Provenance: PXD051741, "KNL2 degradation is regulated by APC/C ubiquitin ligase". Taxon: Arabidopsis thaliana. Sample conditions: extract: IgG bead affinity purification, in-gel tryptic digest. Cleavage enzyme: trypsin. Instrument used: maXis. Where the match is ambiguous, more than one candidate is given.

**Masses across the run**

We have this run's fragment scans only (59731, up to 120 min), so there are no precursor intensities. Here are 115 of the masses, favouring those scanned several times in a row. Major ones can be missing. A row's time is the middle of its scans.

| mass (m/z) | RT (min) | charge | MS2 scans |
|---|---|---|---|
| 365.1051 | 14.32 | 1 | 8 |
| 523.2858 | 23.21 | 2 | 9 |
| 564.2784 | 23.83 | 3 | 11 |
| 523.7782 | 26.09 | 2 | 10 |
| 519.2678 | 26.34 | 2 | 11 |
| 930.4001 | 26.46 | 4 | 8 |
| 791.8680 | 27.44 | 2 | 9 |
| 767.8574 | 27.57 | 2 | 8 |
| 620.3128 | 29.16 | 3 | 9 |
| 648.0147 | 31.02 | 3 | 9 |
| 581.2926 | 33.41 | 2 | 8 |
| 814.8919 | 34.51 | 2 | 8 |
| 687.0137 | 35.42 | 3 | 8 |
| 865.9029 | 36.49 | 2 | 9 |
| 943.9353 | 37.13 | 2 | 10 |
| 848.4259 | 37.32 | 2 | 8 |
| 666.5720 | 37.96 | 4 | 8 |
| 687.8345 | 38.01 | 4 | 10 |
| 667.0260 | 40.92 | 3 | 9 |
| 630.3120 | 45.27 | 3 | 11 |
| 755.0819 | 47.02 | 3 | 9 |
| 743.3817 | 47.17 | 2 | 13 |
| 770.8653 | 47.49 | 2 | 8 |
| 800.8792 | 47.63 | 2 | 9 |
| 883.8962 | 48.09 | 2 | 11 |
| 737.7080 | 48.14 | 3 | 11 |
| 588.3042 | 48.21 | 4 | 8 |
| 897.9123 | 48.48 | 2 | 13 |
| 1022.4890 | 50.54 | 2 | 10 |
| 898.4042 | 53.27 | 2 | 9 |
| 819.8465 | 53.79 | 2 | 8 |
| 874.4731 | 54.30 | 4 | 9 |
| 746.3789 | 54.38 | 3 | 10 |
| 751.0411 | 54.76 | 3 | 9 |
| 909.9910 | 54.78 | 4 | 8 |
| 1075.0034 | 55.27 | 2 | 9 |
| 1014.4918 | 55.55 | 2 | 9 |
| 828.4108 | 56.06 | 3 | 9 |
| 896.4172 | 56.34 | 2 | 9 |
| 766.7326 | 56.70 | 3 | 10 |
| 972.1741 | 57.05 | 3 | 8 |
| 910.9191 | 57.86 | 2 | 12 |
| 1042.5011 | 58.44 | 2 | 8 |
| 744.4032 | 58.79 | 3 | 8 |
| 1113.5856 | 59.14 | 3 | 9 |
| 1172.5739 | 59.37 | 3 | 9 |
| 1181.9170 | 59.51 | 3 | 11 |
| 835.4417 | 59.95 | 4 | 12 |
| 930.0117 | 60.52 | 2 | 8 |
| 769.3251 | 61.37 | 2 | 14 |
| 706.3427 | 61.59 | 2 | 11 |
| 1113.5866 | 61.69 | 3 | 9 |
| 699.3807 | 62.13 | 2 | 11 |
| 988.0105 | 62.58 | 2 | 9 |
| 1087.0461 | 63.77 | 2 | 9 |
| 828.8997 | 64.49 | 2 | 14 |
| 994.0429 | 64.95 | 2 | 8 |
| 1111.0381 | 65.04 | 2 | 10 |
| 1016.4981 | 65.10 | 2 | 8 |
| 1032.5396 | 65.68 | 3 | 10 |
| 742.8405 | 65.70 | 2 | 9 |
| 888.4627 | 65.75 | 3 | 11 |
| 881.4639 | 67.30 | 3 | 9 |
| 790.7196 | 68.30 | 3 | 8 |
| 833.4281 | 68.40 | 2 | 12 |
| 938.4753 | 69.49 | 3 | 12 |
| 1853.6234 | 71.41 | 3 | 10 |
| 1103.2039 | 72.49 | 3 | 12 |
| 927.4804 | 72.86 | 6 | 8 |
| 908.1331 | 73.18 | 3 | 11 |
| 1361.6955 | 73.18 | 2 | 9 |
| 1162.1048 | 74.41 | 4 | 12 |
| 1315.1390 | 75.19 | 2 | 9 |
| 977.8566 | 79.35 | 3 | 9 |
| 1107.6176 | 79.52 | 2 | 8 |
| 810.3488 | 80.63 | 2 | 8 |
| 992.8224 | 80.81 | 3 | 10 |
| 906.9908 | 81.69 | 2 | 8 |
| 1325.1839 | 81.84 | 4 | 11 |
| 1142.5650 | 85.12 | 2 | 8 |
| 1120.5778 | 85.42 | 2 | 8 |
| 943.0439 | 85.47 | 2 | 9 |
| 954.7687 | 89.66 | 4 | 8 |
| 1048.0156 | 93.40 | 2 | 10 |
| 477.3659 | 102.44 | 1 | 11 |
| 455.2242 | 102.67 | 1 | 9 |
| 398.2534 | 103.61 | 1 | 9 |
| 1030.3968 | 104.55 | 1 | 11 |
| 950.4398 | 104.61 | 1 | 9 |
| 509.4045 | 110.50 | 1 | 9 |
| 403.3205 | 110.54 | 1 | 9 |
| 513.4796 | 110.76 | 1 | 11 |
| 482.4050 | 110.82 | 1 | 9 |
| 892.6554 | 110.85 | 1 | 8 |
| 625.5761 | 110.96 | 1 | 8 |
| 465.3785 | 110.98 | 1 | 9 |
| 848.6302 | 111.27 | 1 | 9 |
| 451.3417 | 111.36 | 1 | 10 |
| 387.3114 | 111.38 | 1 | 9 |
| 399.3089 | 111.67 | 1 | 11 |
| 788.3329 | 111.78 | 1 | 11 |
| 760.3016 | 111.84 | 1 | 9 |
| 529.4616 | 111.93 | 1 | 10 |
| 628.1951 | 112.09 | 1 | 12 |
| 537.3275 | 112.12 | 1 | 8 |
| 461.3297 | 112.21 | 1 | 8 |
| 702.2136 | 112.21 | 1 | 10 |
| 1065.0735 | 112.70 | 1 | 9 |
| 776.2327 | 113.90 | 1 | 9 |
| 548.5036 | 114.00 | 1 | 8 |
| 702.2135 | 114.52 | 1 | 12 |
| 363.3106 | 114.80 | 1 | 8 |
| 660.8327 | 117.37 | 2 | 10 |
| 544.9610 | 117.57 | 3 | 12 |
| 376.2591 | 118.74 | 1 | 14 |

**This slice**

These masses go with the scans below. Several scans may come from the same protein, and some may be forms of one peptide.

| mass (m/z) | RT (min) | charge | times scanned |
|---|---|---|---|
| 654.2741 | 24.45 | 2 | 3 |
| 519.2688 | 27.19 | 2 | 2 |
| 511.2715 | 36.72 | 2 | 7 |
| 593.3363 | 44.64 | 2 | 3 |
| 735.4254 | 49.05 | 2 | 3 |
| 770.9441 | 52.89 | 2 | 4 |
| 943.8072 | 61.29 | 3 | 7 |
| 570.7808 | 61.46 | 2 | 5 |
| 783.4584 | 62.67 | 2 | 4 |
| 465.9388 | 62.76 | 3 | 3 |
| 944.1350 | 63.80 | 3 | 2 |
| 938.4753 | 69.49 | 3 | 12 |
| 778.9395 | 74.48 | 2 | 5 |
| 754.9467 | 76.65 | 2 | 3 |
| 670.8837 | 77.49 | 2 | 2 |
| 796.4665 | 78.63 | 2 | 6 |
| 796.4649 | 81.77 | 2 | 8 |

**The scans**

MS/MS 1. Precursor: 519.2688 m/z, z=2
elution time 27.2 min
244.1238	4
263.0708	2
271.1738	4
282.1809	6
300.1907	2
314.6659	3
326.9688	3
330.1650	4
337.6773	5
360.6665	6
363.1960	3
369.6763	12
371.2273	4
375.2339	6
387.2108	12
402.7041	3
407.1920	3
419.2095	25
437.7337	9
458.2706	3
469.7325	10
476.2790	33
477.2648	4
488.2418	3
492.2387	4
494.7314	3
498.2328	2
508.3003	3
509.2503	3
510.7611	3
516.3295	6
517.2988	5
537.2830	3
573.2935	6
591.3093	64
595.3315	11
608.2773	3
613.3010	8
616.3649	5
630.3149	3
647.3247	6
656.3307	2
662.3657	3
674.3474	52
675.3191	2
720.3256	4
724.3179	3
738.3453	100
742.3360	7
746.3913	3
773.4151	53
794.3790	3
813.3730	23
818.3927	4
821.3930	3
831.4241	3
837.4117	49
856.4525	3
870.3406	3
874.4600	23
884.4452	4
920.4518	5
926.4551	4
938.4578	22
Candidate sequences:
#1 VTVM[+15.9949]DTLSR: very high, 99%
Peak assignments: 738.3453: y(6) | 591.3093: y(5) | 773.4151: y(7)-CH4SO | 674.3474: y(6)-CH4SO | 837.4117: y(7) | 476.2790: y(4) | 419.2095: y(7) 2+ | 874.4600: y(8)-CH4SO | 938.4578: y(8) | 369.6763: y(6) 2+ | 387.2108: y(7)-CH4SO 2+ | 469.7325: y(8) 2+ | 437.7337: y(8)-CH4SO 2+ | 375.2339: y(3) | 282.1809: b(3)-H2O | 573.2935: y(5)-H2O | 360.6665: y(6)-H2O 2+ | 337.6773: y(6)-CH4SO 2+ | 920.4518: y(8)-H2O | 720.3256: y(6)-H2O | 330.1650: DTL internal | 458.2706: y(4)-H2O | 263.0708: M[+15.9949]D internal | 300.1907: b(3)

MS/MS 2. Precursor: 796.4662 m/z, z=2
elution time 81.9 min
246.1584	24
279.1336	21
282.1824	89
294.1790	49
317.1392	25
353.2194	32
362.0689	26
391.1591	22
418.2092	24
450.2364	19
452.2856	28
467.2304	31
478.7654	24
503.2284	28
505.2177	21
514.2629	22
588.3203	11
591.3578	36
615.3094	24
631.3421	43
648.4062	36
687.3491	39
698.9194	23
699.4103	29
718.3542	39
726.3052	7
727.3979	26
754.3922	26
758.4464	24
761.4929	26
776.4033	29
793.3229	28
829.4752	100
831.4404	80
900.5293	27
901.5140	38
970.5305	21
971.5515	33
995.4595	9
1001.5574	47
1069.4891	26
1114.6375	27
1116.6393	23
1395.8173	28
Candidate sequences:
#1 [+26.0157]-AVPLALGLLC[+57.0215]ISNPK: high, 90%
Peak assignments: 282.1824: PLA internal | 831.4404: y(7) | 294.1790: b(3) | 1001.5574: y(9) | 718.3542: y(6) | 648.4062: b(7) | 1395.8173: y(13) | 452.2856: PLALG internal | 1114.6375: y(10) | 761.4929: b(8)

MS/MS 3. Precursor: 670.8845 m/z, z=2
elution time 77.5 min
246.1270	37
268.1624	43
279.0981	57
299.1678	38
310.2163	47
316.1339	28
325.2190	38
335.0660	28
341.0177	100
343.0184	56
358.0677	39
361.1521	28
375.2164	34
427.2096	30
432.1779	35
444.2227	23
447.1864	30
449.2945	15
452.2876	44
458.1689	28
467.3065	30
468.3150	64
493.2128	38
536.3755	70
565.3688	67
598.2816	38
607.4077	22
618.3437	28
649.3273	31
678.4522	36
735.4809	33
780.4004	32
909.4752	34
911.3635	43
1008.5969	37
Candidate sequences:
#1 AVPLALGLLC[+57.0215]ISN: very high, 99%
Peak assignments: 565.3688: b(6) | 452.2876: b(5) | 268.1624: b(3) | 493.2128: y(4) | 1008.5969: b(10) | 735.4809: b(8)

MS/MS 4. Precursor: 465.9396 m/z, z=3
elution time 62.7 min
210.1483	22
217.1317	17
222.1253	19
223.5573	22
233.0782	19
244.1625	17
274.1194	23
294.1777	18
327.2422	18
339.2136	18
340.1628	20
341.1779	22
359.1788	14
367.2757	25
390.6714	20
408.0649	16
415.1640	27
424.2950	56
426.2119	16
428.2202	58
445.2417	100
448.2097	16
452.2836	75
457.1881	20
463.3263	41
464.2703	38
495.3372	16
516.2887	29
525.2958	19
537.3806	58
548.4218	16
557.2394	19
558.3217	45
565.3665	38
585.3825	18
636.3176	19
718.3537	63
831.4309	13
Compared with scan 2, this peptide measures about 196.12 Da lighter. The peaks in common include scan 2's y(6) and y(7). Moved by the same mass: scan 2's b(7) to 452.2836 (b(5) here), b(8) to 565.3665 (b(6) here).
Candidate sequences:
#1 PLALGLLC[+57.0215]ISNPK: very high, 99%
Peak assignments: 445.2417: y(4) | 452.2836: b(5) | 718.3537: y(6) | 428.2202: y(4)-NH3 | 558.3217: y(5) | 565.3665: b(6) | 341.1779: y(3)-NH3 | 244.1625: y(2) | 831.4309: y(7)

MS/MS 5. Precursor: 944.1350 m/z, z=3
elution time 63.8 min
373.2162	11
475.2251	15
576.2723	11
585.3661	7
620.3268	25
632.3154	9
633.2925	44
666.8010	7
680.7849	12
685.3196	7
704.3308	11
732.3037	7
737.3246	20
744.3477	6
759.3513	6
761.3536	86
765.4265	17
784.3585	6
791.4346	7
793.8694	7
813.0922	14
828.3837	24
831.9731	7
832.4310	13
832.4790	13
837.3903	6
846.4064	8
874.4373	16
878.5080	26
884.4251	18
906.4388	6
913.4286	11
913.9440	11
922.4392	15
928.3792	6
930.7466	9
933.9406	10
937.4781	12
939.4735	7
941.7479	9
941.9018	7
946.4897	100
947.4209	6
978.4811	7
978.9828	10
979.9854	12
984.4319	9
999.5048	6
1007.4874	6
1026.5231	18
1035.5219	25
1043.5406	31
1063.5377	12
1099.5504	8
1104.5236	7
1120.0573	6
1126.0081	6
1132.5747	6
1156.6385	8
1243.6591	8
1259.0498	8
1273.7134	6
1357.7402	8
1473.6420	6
Candidate sequences:
#1 LSHDTDSEVAM[+15.9949]SAIISLGLIGAGTN[+0.9840]NAR: low, 45%
#2 LSHDTDSEVAM[+15.9949]SAIISLGLIGAGTNN[+0.9840]AR: low, 45%
Same sequence; the site is what is uncertain.
Peak assignments for the leading candidate: 761.3536: y(8) | 633.2925: y(6) | 1035.5219: b(20) 2+ | 828.3837: b(16)-H2O 2+ | 737.3246: b(14) 2+ | 1026.5231: y(11)-H2O | 874.4373: y(9) | 475.2251: y(4) | 922.4392: b(18) 2+ | 680.7849: b(13) 2+ | 913.4286: b(18)-H2O 2+ | 576.2723: y(5) | 704.3308: y(7) | 978.9828: b(19) 2+ | 984.4319: b(9) | 1099.5504: b(22) 2+ | 1357.7402: y(14) | 793.8694: b(15) 2+ | 1473.6420: b(14) | 906.4388: y(27) 3+ | 837.3903: b(16) 2+

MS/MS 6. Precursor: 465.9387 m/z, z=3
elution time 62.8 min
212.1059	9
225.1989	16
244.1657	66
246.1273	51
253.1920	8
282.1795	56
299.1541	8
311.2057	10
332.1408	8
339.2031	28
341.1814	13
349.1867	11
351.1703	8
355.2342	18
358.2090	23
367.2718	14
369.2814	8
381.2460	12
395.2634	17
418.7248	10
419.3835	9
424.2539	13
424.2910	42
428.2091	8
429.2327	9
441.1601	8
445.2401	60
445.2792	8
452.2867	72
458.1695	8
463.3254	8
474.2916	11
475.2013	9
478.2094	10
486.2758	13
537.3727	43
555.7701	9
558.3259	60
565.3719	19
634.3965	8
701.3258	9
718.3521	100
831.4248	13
Same precursor as scan 4 and at about the same time. Shared peaks include that scan's b(5), b(6), y(2), y(4), y(5), y(6) and y(7).
Candidate sequences:
#1 PLALGLLC[+57.0215]ISNPK: very high, 99%
Peak assignments: 718.3521: y(6) | 452.2867: b(5) | 244.1657: y(2) | 558.3259: y(5) | 445.2401: y(4) | 282.1795: b(3) | 537.3727: a(6) | 424.2910: a(5) | 358.2090: y(3) | 565.3719: b(6) | 355.2342: LALG internal | 395.2634: b(4) | 367.2718: a(4) | 831.4248: y(7) | 341.1814: y(3)-NH3 | 701.3258: y(6)-NH3 | 428.2091: y(4)-NH3 | 351.1703: y(6)-NH3 2+

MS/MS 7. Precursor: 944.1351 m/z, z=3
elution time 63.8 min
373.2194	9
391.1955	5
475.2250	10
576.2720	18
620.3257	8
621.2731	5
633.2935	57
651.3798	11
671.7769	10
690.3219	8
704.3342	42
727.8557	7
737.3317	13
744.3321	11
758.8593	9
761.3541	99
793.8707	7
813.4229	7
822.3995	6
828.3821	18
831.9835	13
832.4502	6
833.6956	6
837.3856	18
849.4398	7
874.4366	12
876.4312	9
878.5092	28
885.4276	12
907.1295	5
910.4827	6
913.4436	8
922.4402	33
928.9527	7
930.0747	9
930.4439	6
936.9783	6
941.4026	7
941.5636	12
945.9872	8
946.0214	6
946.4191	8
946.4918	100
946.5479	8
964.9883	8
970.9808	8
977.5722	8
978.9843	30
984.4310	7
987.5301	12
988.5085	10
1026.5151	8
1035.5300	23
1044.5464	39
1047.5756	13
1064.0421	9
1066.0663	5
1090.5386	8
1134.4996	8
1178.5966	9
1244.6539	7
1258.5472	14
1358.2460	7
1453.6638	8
Candidate sequences:
#1 LSHDTDSEVAM[+15.9949]SAIISLGLIGAGTNN[+0.9840]AR: low, 45%
#2 LSHDTDSEVAM[+15.9949]SAIISLGLIGAGTN[+0.9840]NAR: low, 40%
Same sequence; the site is what is uncertain.
Peak assignments for the leading candidate: 761.3541: y(8) | 633.2935: y(6) | 704.3342: y(7) | 1044.5464: y(11) | 922.4402: b(18) 2+ | 978.9843: b(19) 2+ | 1035.5300: b(20) 2+ | 837.3856: b(16) 2+ | 576.2720: y(5) | 828.3821: b(16)-H2O 2+ | 737.3317: b(14) 2+ | 987.5301: y(10) | 874.4366: y(9) | 744.3321: y(8)-NH3 | 671.7769: b(13)-H2O 2+ | 475.2250: y(4) | 1064.0421: b(21) 2+ | 1178.5966: b(24) 2+ | 913.4436: b(18)-H2O 2+ | 1090.5386: b(22)-H2O 2+ | 1026.5151: y(11)-H2O | 1244.6539: y(13) | 793.8707: b(15) 2+ | 984.4310: b(9)

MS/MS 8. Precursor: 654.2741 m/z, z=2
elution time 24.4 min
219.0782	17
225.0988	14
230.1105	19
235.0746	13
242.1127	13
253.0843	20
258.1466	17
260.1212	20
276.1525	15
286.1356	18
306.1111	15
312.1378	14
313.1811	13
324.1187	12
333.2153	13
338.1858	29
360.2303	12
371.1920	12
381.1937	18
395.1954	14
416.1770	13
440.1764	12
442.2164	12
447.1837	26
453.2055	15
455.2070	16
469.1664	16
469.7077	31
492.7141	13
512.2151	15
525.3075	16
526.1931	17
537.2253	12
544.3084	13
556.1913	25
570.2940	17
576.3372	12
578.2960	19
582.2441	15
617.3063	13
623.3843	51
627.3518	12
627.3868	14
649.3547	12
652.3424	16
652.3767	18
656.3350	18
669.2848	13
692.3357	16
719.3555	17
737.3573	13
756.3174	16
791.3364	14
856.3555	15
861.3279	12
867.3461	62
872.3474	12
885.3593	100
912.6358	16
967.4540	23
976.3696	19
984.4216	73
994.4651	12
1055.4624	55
Candidate sequences:
#1 LSHDTDSEVAM[+15.9949]S: very high, 99%
Peak assignments: 885.3593: b(8) | 984.4216: b(9) | 867.3461: b(8)-H2O | 1055.4624: b(10) | 338.1858: b(3) | 253.0843: y(2) | 260.1212: y(3)-CH4SO | 756.3174: b(7) | 469.1664: HDTD internal | 453.2055: b(4) | 306.1111: y(3)-H2O | 791.3364: y(8)-CH4SO | 235.0746: y(2)-H2O | 669.2848: b(6) | 492.7141: b(9) 2+ | 324.1187: y(3)

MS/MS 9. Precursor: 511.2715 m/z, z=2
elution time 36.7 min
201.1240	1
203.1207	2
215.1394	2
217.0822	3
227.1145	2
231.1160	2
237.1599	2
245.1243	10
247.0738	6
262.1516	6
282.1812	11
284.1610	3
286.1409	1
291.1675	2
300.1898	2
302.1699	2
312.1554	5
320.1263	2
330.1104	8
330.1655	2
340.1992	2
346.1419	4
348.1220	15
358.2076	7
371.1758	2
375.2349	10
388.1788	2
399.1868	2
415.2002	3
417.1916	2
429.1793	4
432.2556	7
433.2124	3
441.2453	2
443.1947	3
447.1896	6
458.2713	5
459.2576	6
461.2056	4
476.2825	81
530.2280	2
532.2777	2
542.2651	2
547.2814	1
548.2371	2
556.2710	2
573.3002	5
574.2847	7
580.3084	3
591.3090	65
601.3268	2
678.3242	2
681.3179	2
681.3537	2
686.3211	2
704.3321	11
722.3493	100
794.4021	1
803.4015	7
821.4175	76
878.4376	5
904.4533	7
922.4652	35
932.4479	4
Against scan 1, the neutral mass is about 15.99 Da lighter. The peaks in common include scan 1's b(3), y(3), y(4) and y(5). Shifted by that mass: that scan's y(6) to 722.3493, y(7) to 821.4175, y(8) to 922.4652.
Candidate sequences:
#1 VTVMDTLSR: very high, 99%
Peak assignments: 722.3493: y(6) | 476.2825: y(4) | 821.4175: y(7) | 591.3090: y(5) | 922.4652: y(8) | 348.1220: MDT internal | 282.1812: b(3)-H2O | 704.3321: y(6)-H2O | 245.1243: y(2)-NH3 | 375.2349: y(3) | 330.1104: MDT-H2O internal | 574.2847: y(5)-NH3 | 803.4015: y(7)-H2O | 358.2076: y(3)-NH3 | 904.4533: y(8)-H2O | 459.2576: y(4)-NH3 | 247.0738: MD internal | 447.1896: TVMD internal | 262.1516: y(2) | 458.2713: y(4)-H2O | 312.1554: DTL-H2O internal | 573.3002: y(5)-H2O | 346.1419: VMD internal | 461.2056: MDTL internal | 217.0822: DT internal | 284.1610: TLS-H2O internal | 215.1394: TL internal | 231.1160: VM internal | 300.1898: b(3) | 330.1655: DTL internal | 302.1699: TLS internal | 203.1207: VM-CO internal | 201.1240: b(2)

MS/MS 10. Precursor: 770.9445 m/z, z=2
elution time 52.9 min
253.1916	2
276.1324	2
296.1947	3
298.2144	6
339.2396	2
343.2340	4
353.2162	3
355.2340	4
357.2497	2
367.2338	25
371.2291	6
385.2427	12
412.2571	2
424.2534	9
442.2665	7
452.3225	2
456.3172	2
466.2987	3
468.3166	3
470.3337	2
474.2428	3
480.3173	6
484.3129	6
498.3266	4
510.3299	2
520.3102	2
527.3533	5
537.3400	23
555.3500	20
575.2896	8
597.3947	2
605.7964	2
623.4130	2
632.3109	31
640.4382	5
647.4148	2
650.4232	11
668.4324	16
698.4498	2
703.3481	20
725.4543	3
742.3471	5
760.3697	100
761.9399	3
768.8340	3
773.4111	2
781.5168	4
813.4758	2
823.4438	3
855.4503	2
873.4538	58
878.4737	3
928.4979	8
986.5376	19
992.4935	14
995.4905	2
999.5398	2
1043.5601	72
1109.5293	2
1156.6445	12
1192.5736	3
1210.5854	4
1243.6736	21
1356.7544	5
Candidate sequences:
#1 AIISLGLIGAGTNNAR: very high, 99%
Peak assignments: 760.3697: y(8) | 1043.5601: y(11) | 873.4538: y(9) | 632.3109: y(6) | 367.2338: b(4)-H2O | 537.3400: b(6)-H2O | 1243.6736: y(13) | 703.3481: y(7) | 555.3500: b(6) | 986.5376: y(10) | 668.4324: b(7) | 385.2427: b(4) | 1156.6445: y(12) | 650.4232: b(7)-H2O | 575.2896: y(5) | 371.2291: ISLG internal | 480.3173: b(5)-H2O | 298.2144: b(3) | 527.3533: a(6) | 640.4382: a(7) | 1356.7544: y(14) | 781.5168: b(8) | 355.2340: LIGA internal | 498.3266: b(5) | 474.2428: y(4) | 761.9399: prec-H2O 2+ | 357.2497: a(4) | 855.4503: y(9)-H2O | 470.3337: a(5)

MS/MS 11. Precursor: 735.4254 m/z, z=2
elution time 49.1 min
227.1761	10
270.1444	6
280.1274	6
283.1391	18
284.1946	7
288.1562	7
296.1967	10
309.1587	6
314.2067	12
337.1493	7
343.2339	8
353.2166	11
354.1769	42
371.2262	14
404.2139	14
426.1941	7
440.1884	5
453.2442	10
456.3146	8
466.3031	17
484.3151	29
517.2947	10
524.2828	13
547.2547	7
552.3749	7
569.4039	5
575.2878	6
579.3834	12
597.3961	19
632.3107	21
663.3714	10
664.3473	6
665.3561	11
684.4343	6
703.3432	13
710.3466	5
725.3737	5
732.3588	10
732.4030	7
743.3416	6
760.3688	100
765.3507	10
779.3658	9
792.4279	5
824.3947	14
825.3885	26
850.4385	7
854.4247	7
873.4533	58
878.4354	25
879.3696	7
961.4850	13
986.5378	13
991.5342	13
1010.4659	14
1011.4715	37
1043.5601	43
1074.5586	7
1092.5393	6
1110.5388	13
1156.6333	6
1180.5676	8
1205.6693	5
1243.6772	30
Against scan 10, this peptide measures about 71.04 Da lighter. Recurring here: that scan's y(6), y(7), y(8), y(9), y(10), y(11), y(12) and y(13). Shifted by that mass: scan 10's b(3) to 227.1761 (b(2) here), b(4) to 314.2067 (b(3) here), b(6) to 484.3151 (b(5) here), b(7) to 597.3961 (b(6) here).
Candidate sequences:
#1 IISLGLIGAGTNNAR: very high, 99%
Peak assignments: 760.3688: y(8) | 873.4533: y(9) | 1043.5601: y(11) | 1243.6772: y(13) | 484.3151: b(5) | 632.3107: y(6) | 597.3961: b(6) | 466.3031: b(5)-H2O | 371.2262: ISLG internal | 986.5378: y(10) | 703.3432: y(7) | 314.2067: b(3) | 579.3834: b(6)-H2O | 296.1967: b(3)-H2O | 227.1761: b(2) | 456.3146: a(5) | 284.1946: LGL internal | 1156.6333: y(12) | 743.3416: y(8)-NH3 | 575.2878: y(5) | 569.4039: a(6)

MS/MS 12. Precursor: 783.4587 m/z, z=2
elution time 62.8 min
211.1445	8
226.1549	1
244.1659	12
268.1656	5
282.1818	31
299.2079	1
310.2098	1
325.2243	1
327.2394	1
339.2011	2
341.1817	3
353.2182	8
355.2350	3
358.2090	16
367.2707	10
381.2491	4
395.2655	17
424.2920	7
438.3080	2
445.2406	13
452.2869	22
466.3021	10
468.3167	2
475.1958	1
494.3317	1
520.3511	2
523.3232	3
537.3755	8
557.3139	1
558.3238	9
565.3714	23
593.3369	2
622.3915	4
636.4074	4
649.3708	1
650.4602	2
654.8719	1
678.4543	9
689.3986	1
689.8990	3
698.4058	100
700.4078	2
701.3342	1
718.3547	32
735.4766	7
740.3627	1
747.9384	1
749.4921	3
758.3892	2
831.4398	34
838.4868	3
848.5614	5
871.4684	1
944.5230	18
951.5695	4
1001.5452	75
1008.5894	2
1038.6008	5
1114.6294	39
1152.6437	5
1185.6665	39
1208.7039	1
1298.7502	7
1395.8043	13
Relative to scan 2, the neutral mass is about 26.01 Da lighter. Shared peaks include that scan's y(6), y(7), y(9), y(10) and y(13). Moved by the same mass: scan 2's b(3) to 268.1656, b(7) to 622.3915, b(8) to 735.4766.
Candidate sequences:
#1 AVPLALGLLC[+57.0215]ISNPK: very high, 99%
Peak assignments: 698.4058: y(13) 2+ | 1001.5452: y(9) | 1114.6294: y(10) | 1185.6665: y(11) | 831.4398: y(7) | 718.3547: y(6) | 282.1818: PLA internal | 565.3714: b(6) | 452.2869: b(5) | 944.5230: y(8) | 395.2655: PLAL internal | 358.2090: y(3) | 445.2406: y(4) | 1395.8043: y(13) | 244.1659: y(2) | 558.3238: y(5) | 211.1445: PL internal | 537.3755: a(6) | 424.2920: a(5) | 1298.7502: y(12) | 735.4766: b(8) | 268.1656: b(3) | 848.5614: b(9) | 622.3915: b(7) | 381.2491: b(4) | 341.1817: y(3)-NH3 | 689.8990: y(13)-NH3 2+ | 355.2350: LALG internal | 1008.5894: b(10) | 593.3369: y(11) 2+ | 1208.7039: b(12) | 310.2098: VPL internal | 701.3342: y(6)-NH3 | 475.1958: C[+57.0215]ISN internal | 689.3986: y(13)-H2O 2+ | 226.1549: y(2)-H2O | 747.9384: y(14) 2+

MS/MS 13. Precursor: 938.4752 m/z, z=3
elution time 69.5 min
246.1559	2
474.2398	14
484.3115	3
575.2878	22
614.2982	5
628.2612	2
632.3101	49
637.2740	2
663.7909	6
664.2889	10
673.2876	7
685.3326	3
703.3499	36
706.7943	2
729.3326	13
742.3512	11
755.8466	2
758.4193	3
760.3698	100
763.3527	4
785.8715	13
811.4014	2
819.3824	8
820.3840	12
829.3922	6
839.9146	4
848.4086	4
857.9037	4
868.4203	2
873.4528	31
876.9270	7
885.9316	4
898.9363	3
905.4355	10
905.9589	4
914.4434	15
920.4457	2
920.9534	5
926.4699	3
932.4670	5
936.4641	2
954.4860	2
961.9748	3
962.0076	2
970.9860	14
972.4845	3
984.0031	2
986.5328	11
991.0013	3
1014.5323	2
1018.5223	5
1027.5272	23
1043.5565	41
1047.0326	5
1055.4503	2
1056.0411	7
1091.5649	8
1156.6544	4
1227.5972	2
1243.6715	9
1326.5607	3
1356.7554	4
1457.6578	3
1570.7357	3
Compared with scan 10, the neutral mass is about 1272.53 Da heavier. The peaks in common include that scan's y(7), y(8), y(9), y(10), y(11), y(12), y(13) and y(14). Shifted by that mass: that scan's b(3) to 1570.7357 (b(15) here).
Candidate sequences:
#1 LSHDTDSEVAMSAIISLGLIGAGTNNAR: moderate, 75%
#2 LSHDTDSEVAM[+15.9949]AAIISLGLIGAGTNNAR: very low, 20%
Another sequence also explains some of the peaks.
Peak assignments for the leading candidate: 760.3698: y(8) | 632.3101: y(6) | 1043.5565: y(11) | 703.3499: y(7) | 873.4528: y(9) | 1027.5272: b(20) 2+ | 575.2878: y(5) | 914.4434: b(18) 2+ | 474.2398: y(4) | 970.9860: b(19) 2+ | 785.8715: b(15) 2+ | 729.3326: b(14) 2+ | 820.3840: b(16)-H2O 2+ | 986.5328: y(10) | 742.3512: y(8)-H2O | 905.4355: b(18)-H2O 2+ | 664.2889: b(13)-H2O 2+ isotope | 1243.6715: y(13) | 1091.5649: b(22) 2+ | 876.9270: b(17)-H2O 2+ | 1056.0411: b(21) 2+ | 663.7909: b(13)-H2O 2+ | 829.3922: b(16) 2+ | 1018.5223: b(20)-H2O 2+ | 932.4670: prec-H2O 3+ | 614.2982: y(6)-H2O | 1047.0326: b(21)-H2O 2+ | 1356.7554: y(14) | 885.9316: b(17) 2+ | 1156.6544: y(12) | 685.3326: y(7)-H2O | 1457.6578: b(14) | 1570.7357: b(15) | 961.9748: b(19)-H2O 2+ | 1326.5607: b(13)-H2O | 637.2740: b(12) 2+ | 246.1559: y(2) | 1055.4503: b(10) | 1227.5972: b(25) 2+ | 628.2612: b(12)-H2O 2+

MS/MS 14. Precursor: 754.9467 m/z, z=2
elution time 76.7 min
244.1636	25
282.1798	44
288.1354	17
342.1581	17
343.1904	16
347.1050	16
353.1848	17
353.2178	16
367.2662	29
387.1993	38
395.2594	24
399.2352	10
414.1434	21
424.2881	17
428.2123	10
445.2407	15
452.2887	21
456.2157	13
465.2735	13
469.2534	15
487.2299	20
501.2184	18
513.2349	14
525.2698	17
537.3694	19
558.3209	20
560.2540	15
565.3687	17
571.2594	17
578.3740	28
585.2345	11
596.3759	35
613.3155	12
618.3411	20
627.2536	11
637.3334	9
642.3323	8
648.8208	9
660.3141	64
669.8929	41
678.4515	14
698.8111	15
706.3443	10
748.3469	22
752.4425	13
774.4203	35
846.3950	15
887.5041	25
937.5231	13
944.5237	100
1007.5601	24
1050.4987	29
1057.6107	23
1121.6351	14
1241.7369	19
Compared with scan 12, the neutral mass is about 57.02 Da lighter. Shared peaks include scan 12's b(5), b(6), y(2), y(4) and y(5). Moved by the same mass: that scan's y(7) to 774.4203, y(8) to 887.5041, y(9) to 944.5237, y(10) to 1057.6107, y(12) to 1241.7369.
Candidate sequences:
#1 AVPLALGLLCISNPK: very high, 99%
Peak assignments: 944.5237: y(9) | 282.1798: PLA internal | 669.8929: y(13) 2+ | 774.4203: y(7) | 244.1636: y(2) | 887.5041: y(8) | 1057.6107: y(10) | 452.2887: b(5) | 558.3209: y(5) | 1241.7369: y(12) | 565.3687: b(6) | 445.2407: y(4) | 428.2123: y(4)-NH3

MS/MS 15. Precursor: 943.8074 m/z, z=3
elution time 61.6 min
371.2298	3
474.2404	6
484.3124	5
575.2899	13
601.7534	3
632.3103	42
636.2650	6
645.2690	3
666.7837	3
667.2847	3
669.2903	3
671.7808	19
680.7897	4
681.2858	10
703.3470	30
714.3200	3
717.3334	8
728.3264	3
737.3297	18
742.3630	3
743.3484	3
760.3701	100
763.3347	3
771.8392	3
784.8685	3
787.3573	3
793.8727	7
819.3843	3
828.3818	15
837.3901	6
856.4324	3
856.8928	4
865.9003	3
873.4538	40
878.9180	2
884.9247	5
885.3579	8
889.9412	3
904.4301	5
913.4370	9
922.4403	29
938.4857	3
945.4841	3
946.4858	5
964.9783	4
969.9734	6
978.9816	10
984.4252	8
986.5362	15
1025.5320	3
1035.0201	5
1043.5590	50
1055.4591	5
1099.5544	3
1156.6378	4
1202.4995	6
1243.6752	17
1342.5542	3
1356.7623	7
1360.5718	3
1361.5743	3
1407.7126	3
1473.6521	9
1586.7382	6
Compared with scan 8, this peptide measures about 1521.87 Da heavier. The peaks in common include that scan's b(6), b(8), b(9) and b(10).
Candidate sequences:
#1 LSHDTDSEVAM[+15.9949]SAIISLGLIGAGTNNAR: very high, 99%
Peak assignments: 760.3701: y(8) | 1043.5590: y(11) | 632.3103: y(6) | 873.4538: y(9) | 703.3470: y(7) | 922.4403: b(18) 2+ | 671.7808: b(13)-H2O 2+ | 737.3297: b(14) 2+ | 1243.6752: y(13) | 986.5362: y(10) | 828.3818: b(16)-H2O 2+ | 575.2899: y(5) | 978.9816: b(19) 2+ | 1473.6521: b(14) | 913.4370: b(18)-H2O 2+ | 984.4252: b(9) | 885.3579: b(8) | 1356.7623: y(14) | 793.8727: b(15) 2+ | 636.2650: b(12)-H2O 2+ | 1202.4995: b(11) | 1586.7382: b(15) | 969.9734: b(19)-H2O 2+ | 837.3901: b(16) 2+ | 474.2404: y(4) | 884.9247: b(17)-H2O 2+ | 1055.4591: b(10) | 1156.6378: y(12) | 680.7897: b(13) 2+ | 743.3484: y(8)-NH3 | 1361.5743: b(13) isotope | 728.3264: b(14)-H2O 2+ | 601.7534: b(11) 2+ | 645.2690: b(12) 2+ | 1360.5718: b(13) | 1342.5542: b(13)-H2O | 371.2298: ISLG internal | 856.4324: y(9)-NH3 | 1099.5544: b(22) 2+ | 742.3630: y(8)-H2O | 784.8685: b(15)-H2O 2+ | 669.2903: b(6)

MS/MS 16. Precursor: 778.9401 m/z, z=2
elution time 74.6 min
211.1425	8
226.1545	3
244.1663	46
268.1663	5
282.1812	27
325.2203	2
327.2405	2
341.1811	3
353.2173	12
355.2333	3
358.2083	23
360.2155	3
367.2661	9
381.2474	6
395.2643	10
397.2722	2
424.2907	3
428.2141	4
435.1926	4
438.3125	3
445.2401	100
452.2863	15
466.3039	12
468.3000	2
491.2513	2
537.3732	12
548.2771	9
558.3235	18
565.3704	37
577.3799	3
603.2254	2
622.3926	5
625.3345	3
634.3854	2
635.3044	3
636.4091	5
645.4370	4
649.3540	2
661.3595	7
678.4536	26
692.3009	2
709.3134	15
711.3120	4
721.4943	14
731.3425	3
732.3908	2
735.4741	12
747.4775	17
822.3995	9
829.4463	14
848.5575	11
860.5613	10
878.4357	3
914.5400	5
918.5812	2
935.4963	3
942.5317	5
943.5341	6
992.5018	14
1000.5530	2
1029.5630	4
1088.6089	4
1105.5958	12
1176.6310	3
Relative to scan 12, the neutral mass is about 9.04 Da lighter. Shared peaks include scan 12's b(6), b(7), b(8), b(9), y(2), y(3), y(4) and y(5). Shifted by that mass: scan 12's y(6) to 709.3134, y(7) to 822.3995, y(8) to 935.4963, y(9) to 992.5018, y(10) to 1105.5958.
Candidate sequences:
#1 AVPLALGLLC[+47.9847]ISNPK: high, 90%
Peak assignments: 445.2401: y(4) | 244.1663: y(2) | 565.3704: b(6) | 282.1812: PLA internal | 358.2083: y(3) | 558.3235: y(5) | 709.3134: y(6) | 452.2863: b(5) | 992.5018: y(9) | 1105.5958: y(10) | 735.4741: b(8) | 537.3732: a(6) | 848.5575: b(9) | 395.2643: PLAL internal | 822.3995: y(7) | 211.1425: PL internal | 381.2474: b(4) | 622.3926: b(7) | 268.1663: b(3) | 435.1926: GLLC[+47.9847] internal | 428.2141: y(4)-NH3 | 341.1811: y(3)-NH3 | 935.4963: y(8) | 226.1545: y(2)-H2O | 1176.6310: y(11) | 355.2333: LALG internal | 424.2907: a(5) | 692.3009: y(6)-NH3 | 491.2513: LLC[+47.9847]I internal

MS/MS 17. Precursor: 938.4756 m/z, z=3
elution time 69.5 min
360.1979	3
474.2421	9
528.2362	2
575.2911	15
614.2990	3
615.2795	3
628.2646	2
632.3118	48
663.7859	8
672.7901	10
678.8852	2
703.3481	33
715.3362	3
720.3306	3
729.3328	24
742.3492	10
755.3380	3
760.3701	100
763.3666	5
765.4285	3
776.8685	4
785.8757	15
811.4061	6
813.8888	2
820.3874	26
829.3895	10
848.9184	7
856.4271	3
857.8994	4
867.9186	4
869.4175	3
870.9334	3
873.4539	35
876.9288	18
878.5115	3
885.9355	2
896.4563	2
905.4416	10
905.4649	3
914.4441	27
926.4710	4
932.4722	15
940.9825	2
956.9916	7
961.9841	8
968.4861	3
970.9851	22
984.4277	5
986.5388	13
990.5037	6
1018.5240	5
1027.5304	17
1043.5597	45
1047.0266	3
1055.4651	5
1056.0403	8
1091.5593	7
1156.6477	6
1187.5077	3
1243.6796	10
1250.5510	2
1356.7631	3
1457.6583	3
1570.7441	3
Relative to scan 15, the neutral mass is about 16.00 Da lighter. The peaks in common include that scan's y(7), y(8), y(9), y(10), y(11), y(12), y(13) and y(14). Shifted by that mass, divided by the ion's charge: that scan's b(13) 2+ to 672.7901, b(14) to 1457.6583, b(14) 2+ to 729.3328, b(15) to 1570.7441, b(15) 2+ to 785.8757.
Candidate sequences:
#1 LSHDTDSEVAMSAIISLGLIGAGTNNAR: moderate, 75%
#2 LSHDTDSEVAM[+15.9949]AAIISLGLIGAGTNNAR: very low, 20%
Another sequence also explains some of the peaks.
Peak assignments for the leading candidate: 760.3701: y(8) | 632.3118: y(6) | 1043.5597: y(11) | 873.4539: y(9) | 703.3481: y(7) | 914.4441: b(18) 2+ | 820.3874: b(16)-H2O 2+ | 729.3328: b(14) 2+ | 970.9851: b(19) 2+ | 876.9288: b(17)-H2O 2+ | 1027.5304: b(20) 2+ | 575.2911: y(5) | 785.8757: b(15) 2+ | 932.4722: prec-H2O 3+ | 986.5388: y(10) | 1243.6796: y(13) | 905.4416: b(18)-H2O 2+ | 672.7901: b(13) 2+ | 829.3895: b(16) 2+ | 474.2421: y(4) | 1056.0403: b(21) 2+ | 961.9841: b(19)-H2O 2+ | 663.7859: b(13)-H2O 2+ | 1091.5593: b(22) 2+ | 1156.6477: y(12) | 1055.4651: b(10) | 984.4277: b(9) | 1018.5240: b(20)-H2O 2+ | 776.8685: b(15)-H2O 2+ | 1356.7631: y(14) | 614.2990: y(6)-H2O | 1457.6583: b(14) | 1047.0266: b(21)-H2O 2+ | 615.2795: y(6)-NH3 | 360.1979: y(3) | 1570.7441: b(15) | 720.3306: b(14)-H2O 2+ | 856.4271: y(9)-NH3 | 528.2362: b(10) 2+ | 628.2646: b(12)-H2O 2+ | 885.9355: b(17) 2+ | 678.8852: y(14) 2+

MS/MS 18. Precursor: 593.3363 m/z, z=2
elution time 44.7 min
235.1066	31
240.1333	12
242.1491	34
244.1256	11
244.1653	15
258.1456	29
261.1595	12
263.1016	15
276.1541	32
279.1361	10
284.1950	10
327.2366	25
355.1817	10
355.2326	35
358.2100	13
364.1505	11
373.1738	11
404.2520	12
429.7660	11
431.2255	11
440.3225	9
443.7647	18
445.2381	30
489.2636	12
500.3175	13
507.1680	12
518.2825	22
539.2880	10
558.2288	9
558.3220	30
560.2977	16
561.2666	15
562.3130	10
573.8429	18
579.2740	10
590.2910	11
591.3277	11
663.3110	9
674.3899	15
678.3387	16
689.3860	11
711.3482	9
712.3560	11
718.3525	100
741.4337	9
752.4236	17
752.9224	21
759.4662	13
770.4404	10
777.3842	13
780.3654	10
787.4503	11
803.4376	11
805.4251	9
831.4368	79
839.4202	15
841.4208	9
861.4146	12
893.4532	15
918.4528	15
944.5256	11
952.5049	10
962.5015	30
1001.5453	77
Compared with scan 6, this peptide measures about 210.14 Da lighter. The peaks in common include scan 6's y(2), y(3), y(4), y(5), y(6) and y(7). Moved by the same mass: scan 6's b(5) to 242.1491 (b(3) here), b(6) to 355.2326 (b(4) here).
Candidate sequences:
#1 ALGLLC[+57.0215]ISNPK: very high, 99%
Peak assignments: 718.3525: y(6) | 831.4368: y(7) | 1001.5453: y(9) | 355.2326: b(4) | 242.1491: b(3) | 558.3220: y(5) | 445.2381: y(4) | 327.2366: a(4) | 244.1653: y(2) | 358.2100: y(3) | 944.5256: y(8) | 284.1950: LGL internal | 741.4337: b(7)

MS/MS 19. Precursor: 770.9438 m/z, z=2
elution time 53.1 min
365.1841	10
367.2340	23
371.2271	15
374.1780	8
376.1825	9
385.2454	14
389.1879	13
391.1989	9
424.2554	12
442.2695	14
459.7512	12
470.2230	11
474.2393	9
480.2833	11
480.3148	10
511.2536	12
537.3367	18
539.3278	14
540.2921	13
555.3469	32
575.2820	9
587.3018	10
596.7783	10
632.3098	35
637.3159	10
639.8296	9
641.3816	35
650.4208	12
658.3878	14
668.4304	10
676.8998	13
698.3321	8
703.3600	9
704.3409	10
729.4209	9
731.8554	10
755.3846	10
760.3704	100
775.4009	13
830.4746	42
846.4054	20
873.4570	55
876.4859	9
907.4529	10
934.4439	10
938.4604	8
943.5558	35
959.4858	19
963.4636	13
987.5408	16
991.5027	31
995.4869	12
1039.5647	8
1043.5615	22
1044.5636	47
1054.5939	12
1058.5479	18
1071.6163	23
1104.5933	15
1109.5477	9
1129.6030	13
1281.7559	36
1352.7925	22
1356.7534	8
The same precursor as scan 10 and at about the same time. Shared peaks include that scan's y(4), y(5), y(6), y(7), y(8), y(9), y(11) and y(14).
Candidate sequences:
#1 AIISLGLIGAGTNNAR: very high, 99%
Peak assignments: 760.3704: y(8) | 873.4570: y(9) | 632.3098: y(6) | 555.3469: b(6) | 367.2340: b(4)-H2O | 1043.5615: y(11) | 537.3367: b(6)-H2O | 371.2271: ISLG internal | 385.2454: b(4) | 650.4208: b(7)-H2O | 668.4304: b(7) | 480.3148: b(5)-H2O | 575.2820: y(5) | 703.3600: y(7) | 474.2393: y(4) | 1356.7534: y(14)

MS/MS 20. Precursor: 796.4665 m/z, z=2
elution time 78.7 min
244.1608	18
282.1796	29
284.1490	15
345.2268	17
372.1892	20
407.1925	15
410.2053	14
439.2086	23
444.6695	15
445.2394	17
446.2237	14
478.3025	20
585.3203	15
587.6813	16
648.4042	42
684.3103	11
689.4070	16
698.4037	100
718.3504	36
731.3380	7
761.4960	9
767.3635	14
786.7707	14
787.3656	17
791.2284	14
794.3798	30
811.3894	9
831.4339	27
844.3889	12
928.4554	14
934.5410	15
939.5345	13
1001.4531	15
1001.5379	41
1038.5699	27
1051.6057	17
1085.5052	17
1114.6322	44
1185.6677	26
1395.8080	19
The same precursor as scan 2, but 3 min earlier. The peaks in common include scan 2's b(7), b(8), y(6), y(7), y(9), y(10) and y(13).
Candidate sequences:
#1 [+26.0157]-AVPLALGLLC[+57.0215]ISNPK: high, 90%
Peak assignments: 698.4037: y(13) 2+ | 1114.6322: y(10) | 648.4042: b(7) | 1001.5379: y(9) | 718.3504: y(6) | 282.1796: PLA internal | 831.4339: y(7) | 1185.6677: y(11) | 478.3025: b(5) | 1395.8080: y(13) | 244.1608: y(2) | 445.2394: y(4) | 689.4070: y(13)-H2O 2+ | 761.4960: b(8)

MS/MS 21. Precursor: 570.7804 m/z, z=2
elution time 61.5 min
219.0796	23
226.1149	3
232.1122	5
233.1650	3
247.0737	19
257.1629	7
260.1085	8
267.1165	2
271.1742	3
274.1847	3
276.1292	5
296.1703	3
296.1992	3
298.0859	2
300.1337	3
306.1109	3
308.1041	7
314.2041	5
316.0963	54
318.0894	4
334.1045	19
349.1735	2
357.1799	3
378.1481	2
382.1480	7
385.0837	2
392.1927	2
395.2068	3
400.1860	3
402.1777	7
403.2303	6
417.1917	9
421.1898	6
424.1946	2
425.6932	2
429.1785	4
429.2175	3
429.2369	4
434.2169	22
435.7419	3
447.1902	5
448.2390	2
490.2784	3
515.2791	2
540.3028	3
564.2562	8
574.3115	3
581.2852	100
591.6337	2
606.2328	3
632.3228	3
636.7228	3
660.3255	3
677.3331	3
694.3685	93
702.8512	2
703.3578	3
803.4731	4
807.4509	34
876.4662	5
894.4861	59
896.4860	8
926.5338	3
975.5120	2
Candidate sequences:
#1 DMSLLFC[+57.0215]VR: very high, 99%
Peak assignments: 581.2852: y(4) | 694.3685: y(5) | 894.4861: y(7) | 316.0963: b(3)-H2O | 807.4509: y(6) | 219.0796: a(2) | 434.2169: y(3) | 334.1045: b(3) | 247.0737: b(2) | 417.1917: y(3)-NH3 | 564.2562: y(4)-NH3 | 257.1629: y(2)-NH3 | 308.1041: FC[+57.0215] internal | 421.1898: LFC[+57.0215] internal | 876.4662: y(7)-H2O | 447.1902: b(4) | 314.2041: SLL internal | 429.1785: b(4)-H2O | 306.1109: a(3) | 274.1847: y(2)

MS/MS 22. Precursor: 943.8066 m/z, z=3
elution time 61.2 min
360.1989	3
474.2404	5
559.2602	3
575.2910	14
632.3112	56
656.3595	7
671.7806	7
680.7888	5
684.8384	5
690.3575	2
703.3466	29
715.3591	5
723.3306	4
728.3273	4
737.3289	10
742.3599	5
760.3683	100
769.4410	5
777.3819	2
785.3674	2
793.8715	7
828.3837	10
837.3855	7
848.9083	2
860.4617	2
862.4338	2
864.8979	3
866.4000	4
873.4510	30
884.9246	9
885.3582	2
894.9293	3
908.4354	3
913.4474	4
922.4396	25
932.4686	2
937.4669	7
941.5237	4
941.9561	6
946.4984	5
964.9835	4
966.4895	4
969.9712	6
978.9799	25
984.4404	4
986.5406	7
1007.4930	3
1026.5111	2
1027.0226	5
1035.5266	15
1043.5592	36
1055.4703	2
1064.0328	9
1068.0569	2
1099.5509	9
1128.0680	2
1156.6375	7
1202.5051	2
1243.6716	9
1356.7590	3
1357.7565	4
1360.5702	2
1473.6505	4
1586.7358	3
The same precursor as scan 15 and at about the same time. The peaks in common include scan 15's y(7), y(8), y(9), y(10), y(11), y(12), y(13) and y(14).
Candidate sequences:
#1 LSHDTDSEVAM[+15.9949]SAIISLGLIGAGTNNAR: very high, 99%
Peak assignments: 760.3683: y(8) | 632.3112: y(6) | 1043.5592: y(11) | 873.4510: y(9) | 703.3466: y(7) | 978.9799: b(19) 2+ | 922.4396: b(18) 2+ | 1035.5266: b(20) 2+ | 575.2910: y(5) | 828.3837: b(16)-H2O 2+ | 737.3289: b(14) 2+ | 1099.5509: b(22) 2+ | 884.9246: b(17)-H2O 2+ | 1064.0328: b(21) 2+ | 1243.6716: y(13) | 1156.6375: y(12) | 671.7806: b(13)-H2O 2+ | 986.5406: y(10) | 837.3855: b(16) 2+ | 793.8715: b(15) 2+ | 969.9712: b(19)-H2O 2+ | 680.7888: b(13) 2+ | 474.2404: y(4) | 742.3599: y(8)-H2O | 1473.6505: b(14) | 728.3273: b(14)-H2O 2+ | 1357.7565: y(14) isotope | 913.4474: b(18)-H2O 2+ | 1586.7358: b(15) | 360.1989: y(3) | 1356.7590: y(14) | 1128.0680: b(23) 2+ | 1202.5051: b(11) | 1026.5111: b(20)-H2O 2+ | 885.3582: b(8) | 1360.5702: b(13) | 1055.4703: b(10)

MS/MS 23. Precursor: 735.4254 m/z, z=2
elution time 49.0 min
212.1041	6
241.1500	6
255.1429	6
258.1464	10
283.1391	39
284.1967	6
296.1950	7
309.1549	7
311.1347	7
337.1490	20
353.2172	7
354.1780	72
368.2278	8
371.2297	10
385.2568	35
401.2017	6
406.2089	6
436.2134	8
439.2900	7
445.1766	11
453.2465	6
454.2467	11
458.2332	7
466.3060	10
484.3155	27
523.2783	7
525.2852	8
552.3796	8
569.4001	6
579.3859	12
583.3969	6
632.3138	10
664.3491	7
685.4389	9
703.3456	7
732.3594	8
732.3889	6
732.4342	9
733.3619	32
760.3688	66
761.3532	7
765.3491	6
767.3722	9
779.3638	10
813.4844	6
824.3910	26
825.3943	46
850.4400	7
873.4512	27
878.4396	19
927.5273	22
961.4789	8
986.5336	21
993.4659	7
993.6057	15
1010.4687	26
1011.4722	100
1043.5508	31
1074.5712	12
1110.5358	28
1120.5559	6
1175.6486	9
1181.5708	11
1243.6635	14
The same precursor as scan 11 and at about the same time. The peaks in common include that scan's b(5), y(6), y(7), y(8), y(9), y(10), y(11) and y(13).
Candidate sequences:
#1 IISLGLIGAGTNNAR: very high, 99%
Peak assignments: 760.3688: y(8) | 1043.5508: y(11) | 484.3155: b(5) | 873.4512: y(9) | 986.5336: y(10) | 1243.6635: y(13) | 579.3859: b(6)-H2O | 632.3138: y(6) | 258.1464: SLG internal | 371.2297: ISLG internal | 466.3060: b(5)-H2O | 703.3456: y(7) | 296.1950: b(3)-H2O | 284.1967: LGL internal

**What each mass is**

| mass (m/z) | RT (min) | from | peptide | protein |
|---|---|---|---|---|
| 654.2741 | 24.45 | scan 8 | LSHDTDSEVAM[+15.9949]S | RPN1A |
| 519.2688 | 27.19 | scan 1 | VTVM[+15.9949]DTLSR | RPN1A (or a close relative) |
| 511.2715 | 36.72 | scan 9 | VTVMDTLSR | RPN1A (or a close relative) |
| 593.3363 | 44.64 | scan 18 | ALGLLC[+57.0215]ISNPK | RPN1A (or a close relative) |
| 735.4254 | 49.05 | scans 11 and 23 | IISLGLIGAGTNNAR | RPN1A (or a close relative) |
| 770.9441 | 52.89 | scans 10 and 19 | AIISLGLIGAGTNNAR | RPN1A (or a close relative) |
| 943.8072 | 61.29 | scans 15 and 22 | LSHDTDSEVAM[+15.9949]SAIISLGLIGAGTNNAR | RPN1A |
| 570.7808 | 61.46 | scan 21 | DMSLLFC[+57.0215]VR | RPN1A |
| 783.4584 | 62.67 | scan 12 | AVPLALGLLC[+57.0215]ISNPK | RPN1A (or a close relative) |
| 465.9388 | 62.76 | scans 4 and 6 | PLALGLLC[+57.0215]ISNPK | RPN1A (or a close relative) |
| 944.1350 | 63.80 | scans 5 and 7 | LSHDTDSEVAM[+15.9949]SAIISLGLIGAGTNN[+0.9840]AR (site uncertain) | RPN1A |
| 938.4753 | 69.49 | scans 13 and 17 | LSHDTDSEVAMSAIISLGLIGAGTNNAR (uncertain) | RPN1A, if the peptide is right |
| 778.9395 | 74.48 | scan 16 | AVPLALGLLC[+47.9847]ISNPK | RPN1A (or a close relative) |
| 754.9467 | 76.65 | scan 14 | AVPLALGLLCISNPK | RPN1A (or a close relative) |
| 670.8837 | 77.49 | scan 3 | AVPLALGLLC[+57.0215]ISN | RPN1A (or a close relative) |
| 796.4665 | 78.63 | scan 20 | [+26.0157]-AVPLALGLLC[+57.0215]ISNPK | RPN1A (or a close relative) |
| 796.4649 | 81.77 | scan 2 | [+26.0157]-AVPLALGLLC[+57.0215]ISNPK | RPN1A (or a close relative) |

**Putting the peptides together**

- Scans 1, 2, 3, 4, 5, 6, 7, 8, 9, 10, 11, 12, 14, 15, 16, 18, 19, 20, 21, 22 and 23: 10 peptides of 26S proteasome non-ATPase regulatory subunit 2 homolog A (RPN1A, Q9SIV2). These scans cover residues 671-722 and 737-745 of its 891 residues. 7 of the peptides could also come from a close relative. Scans 13 and 17 may belong here too.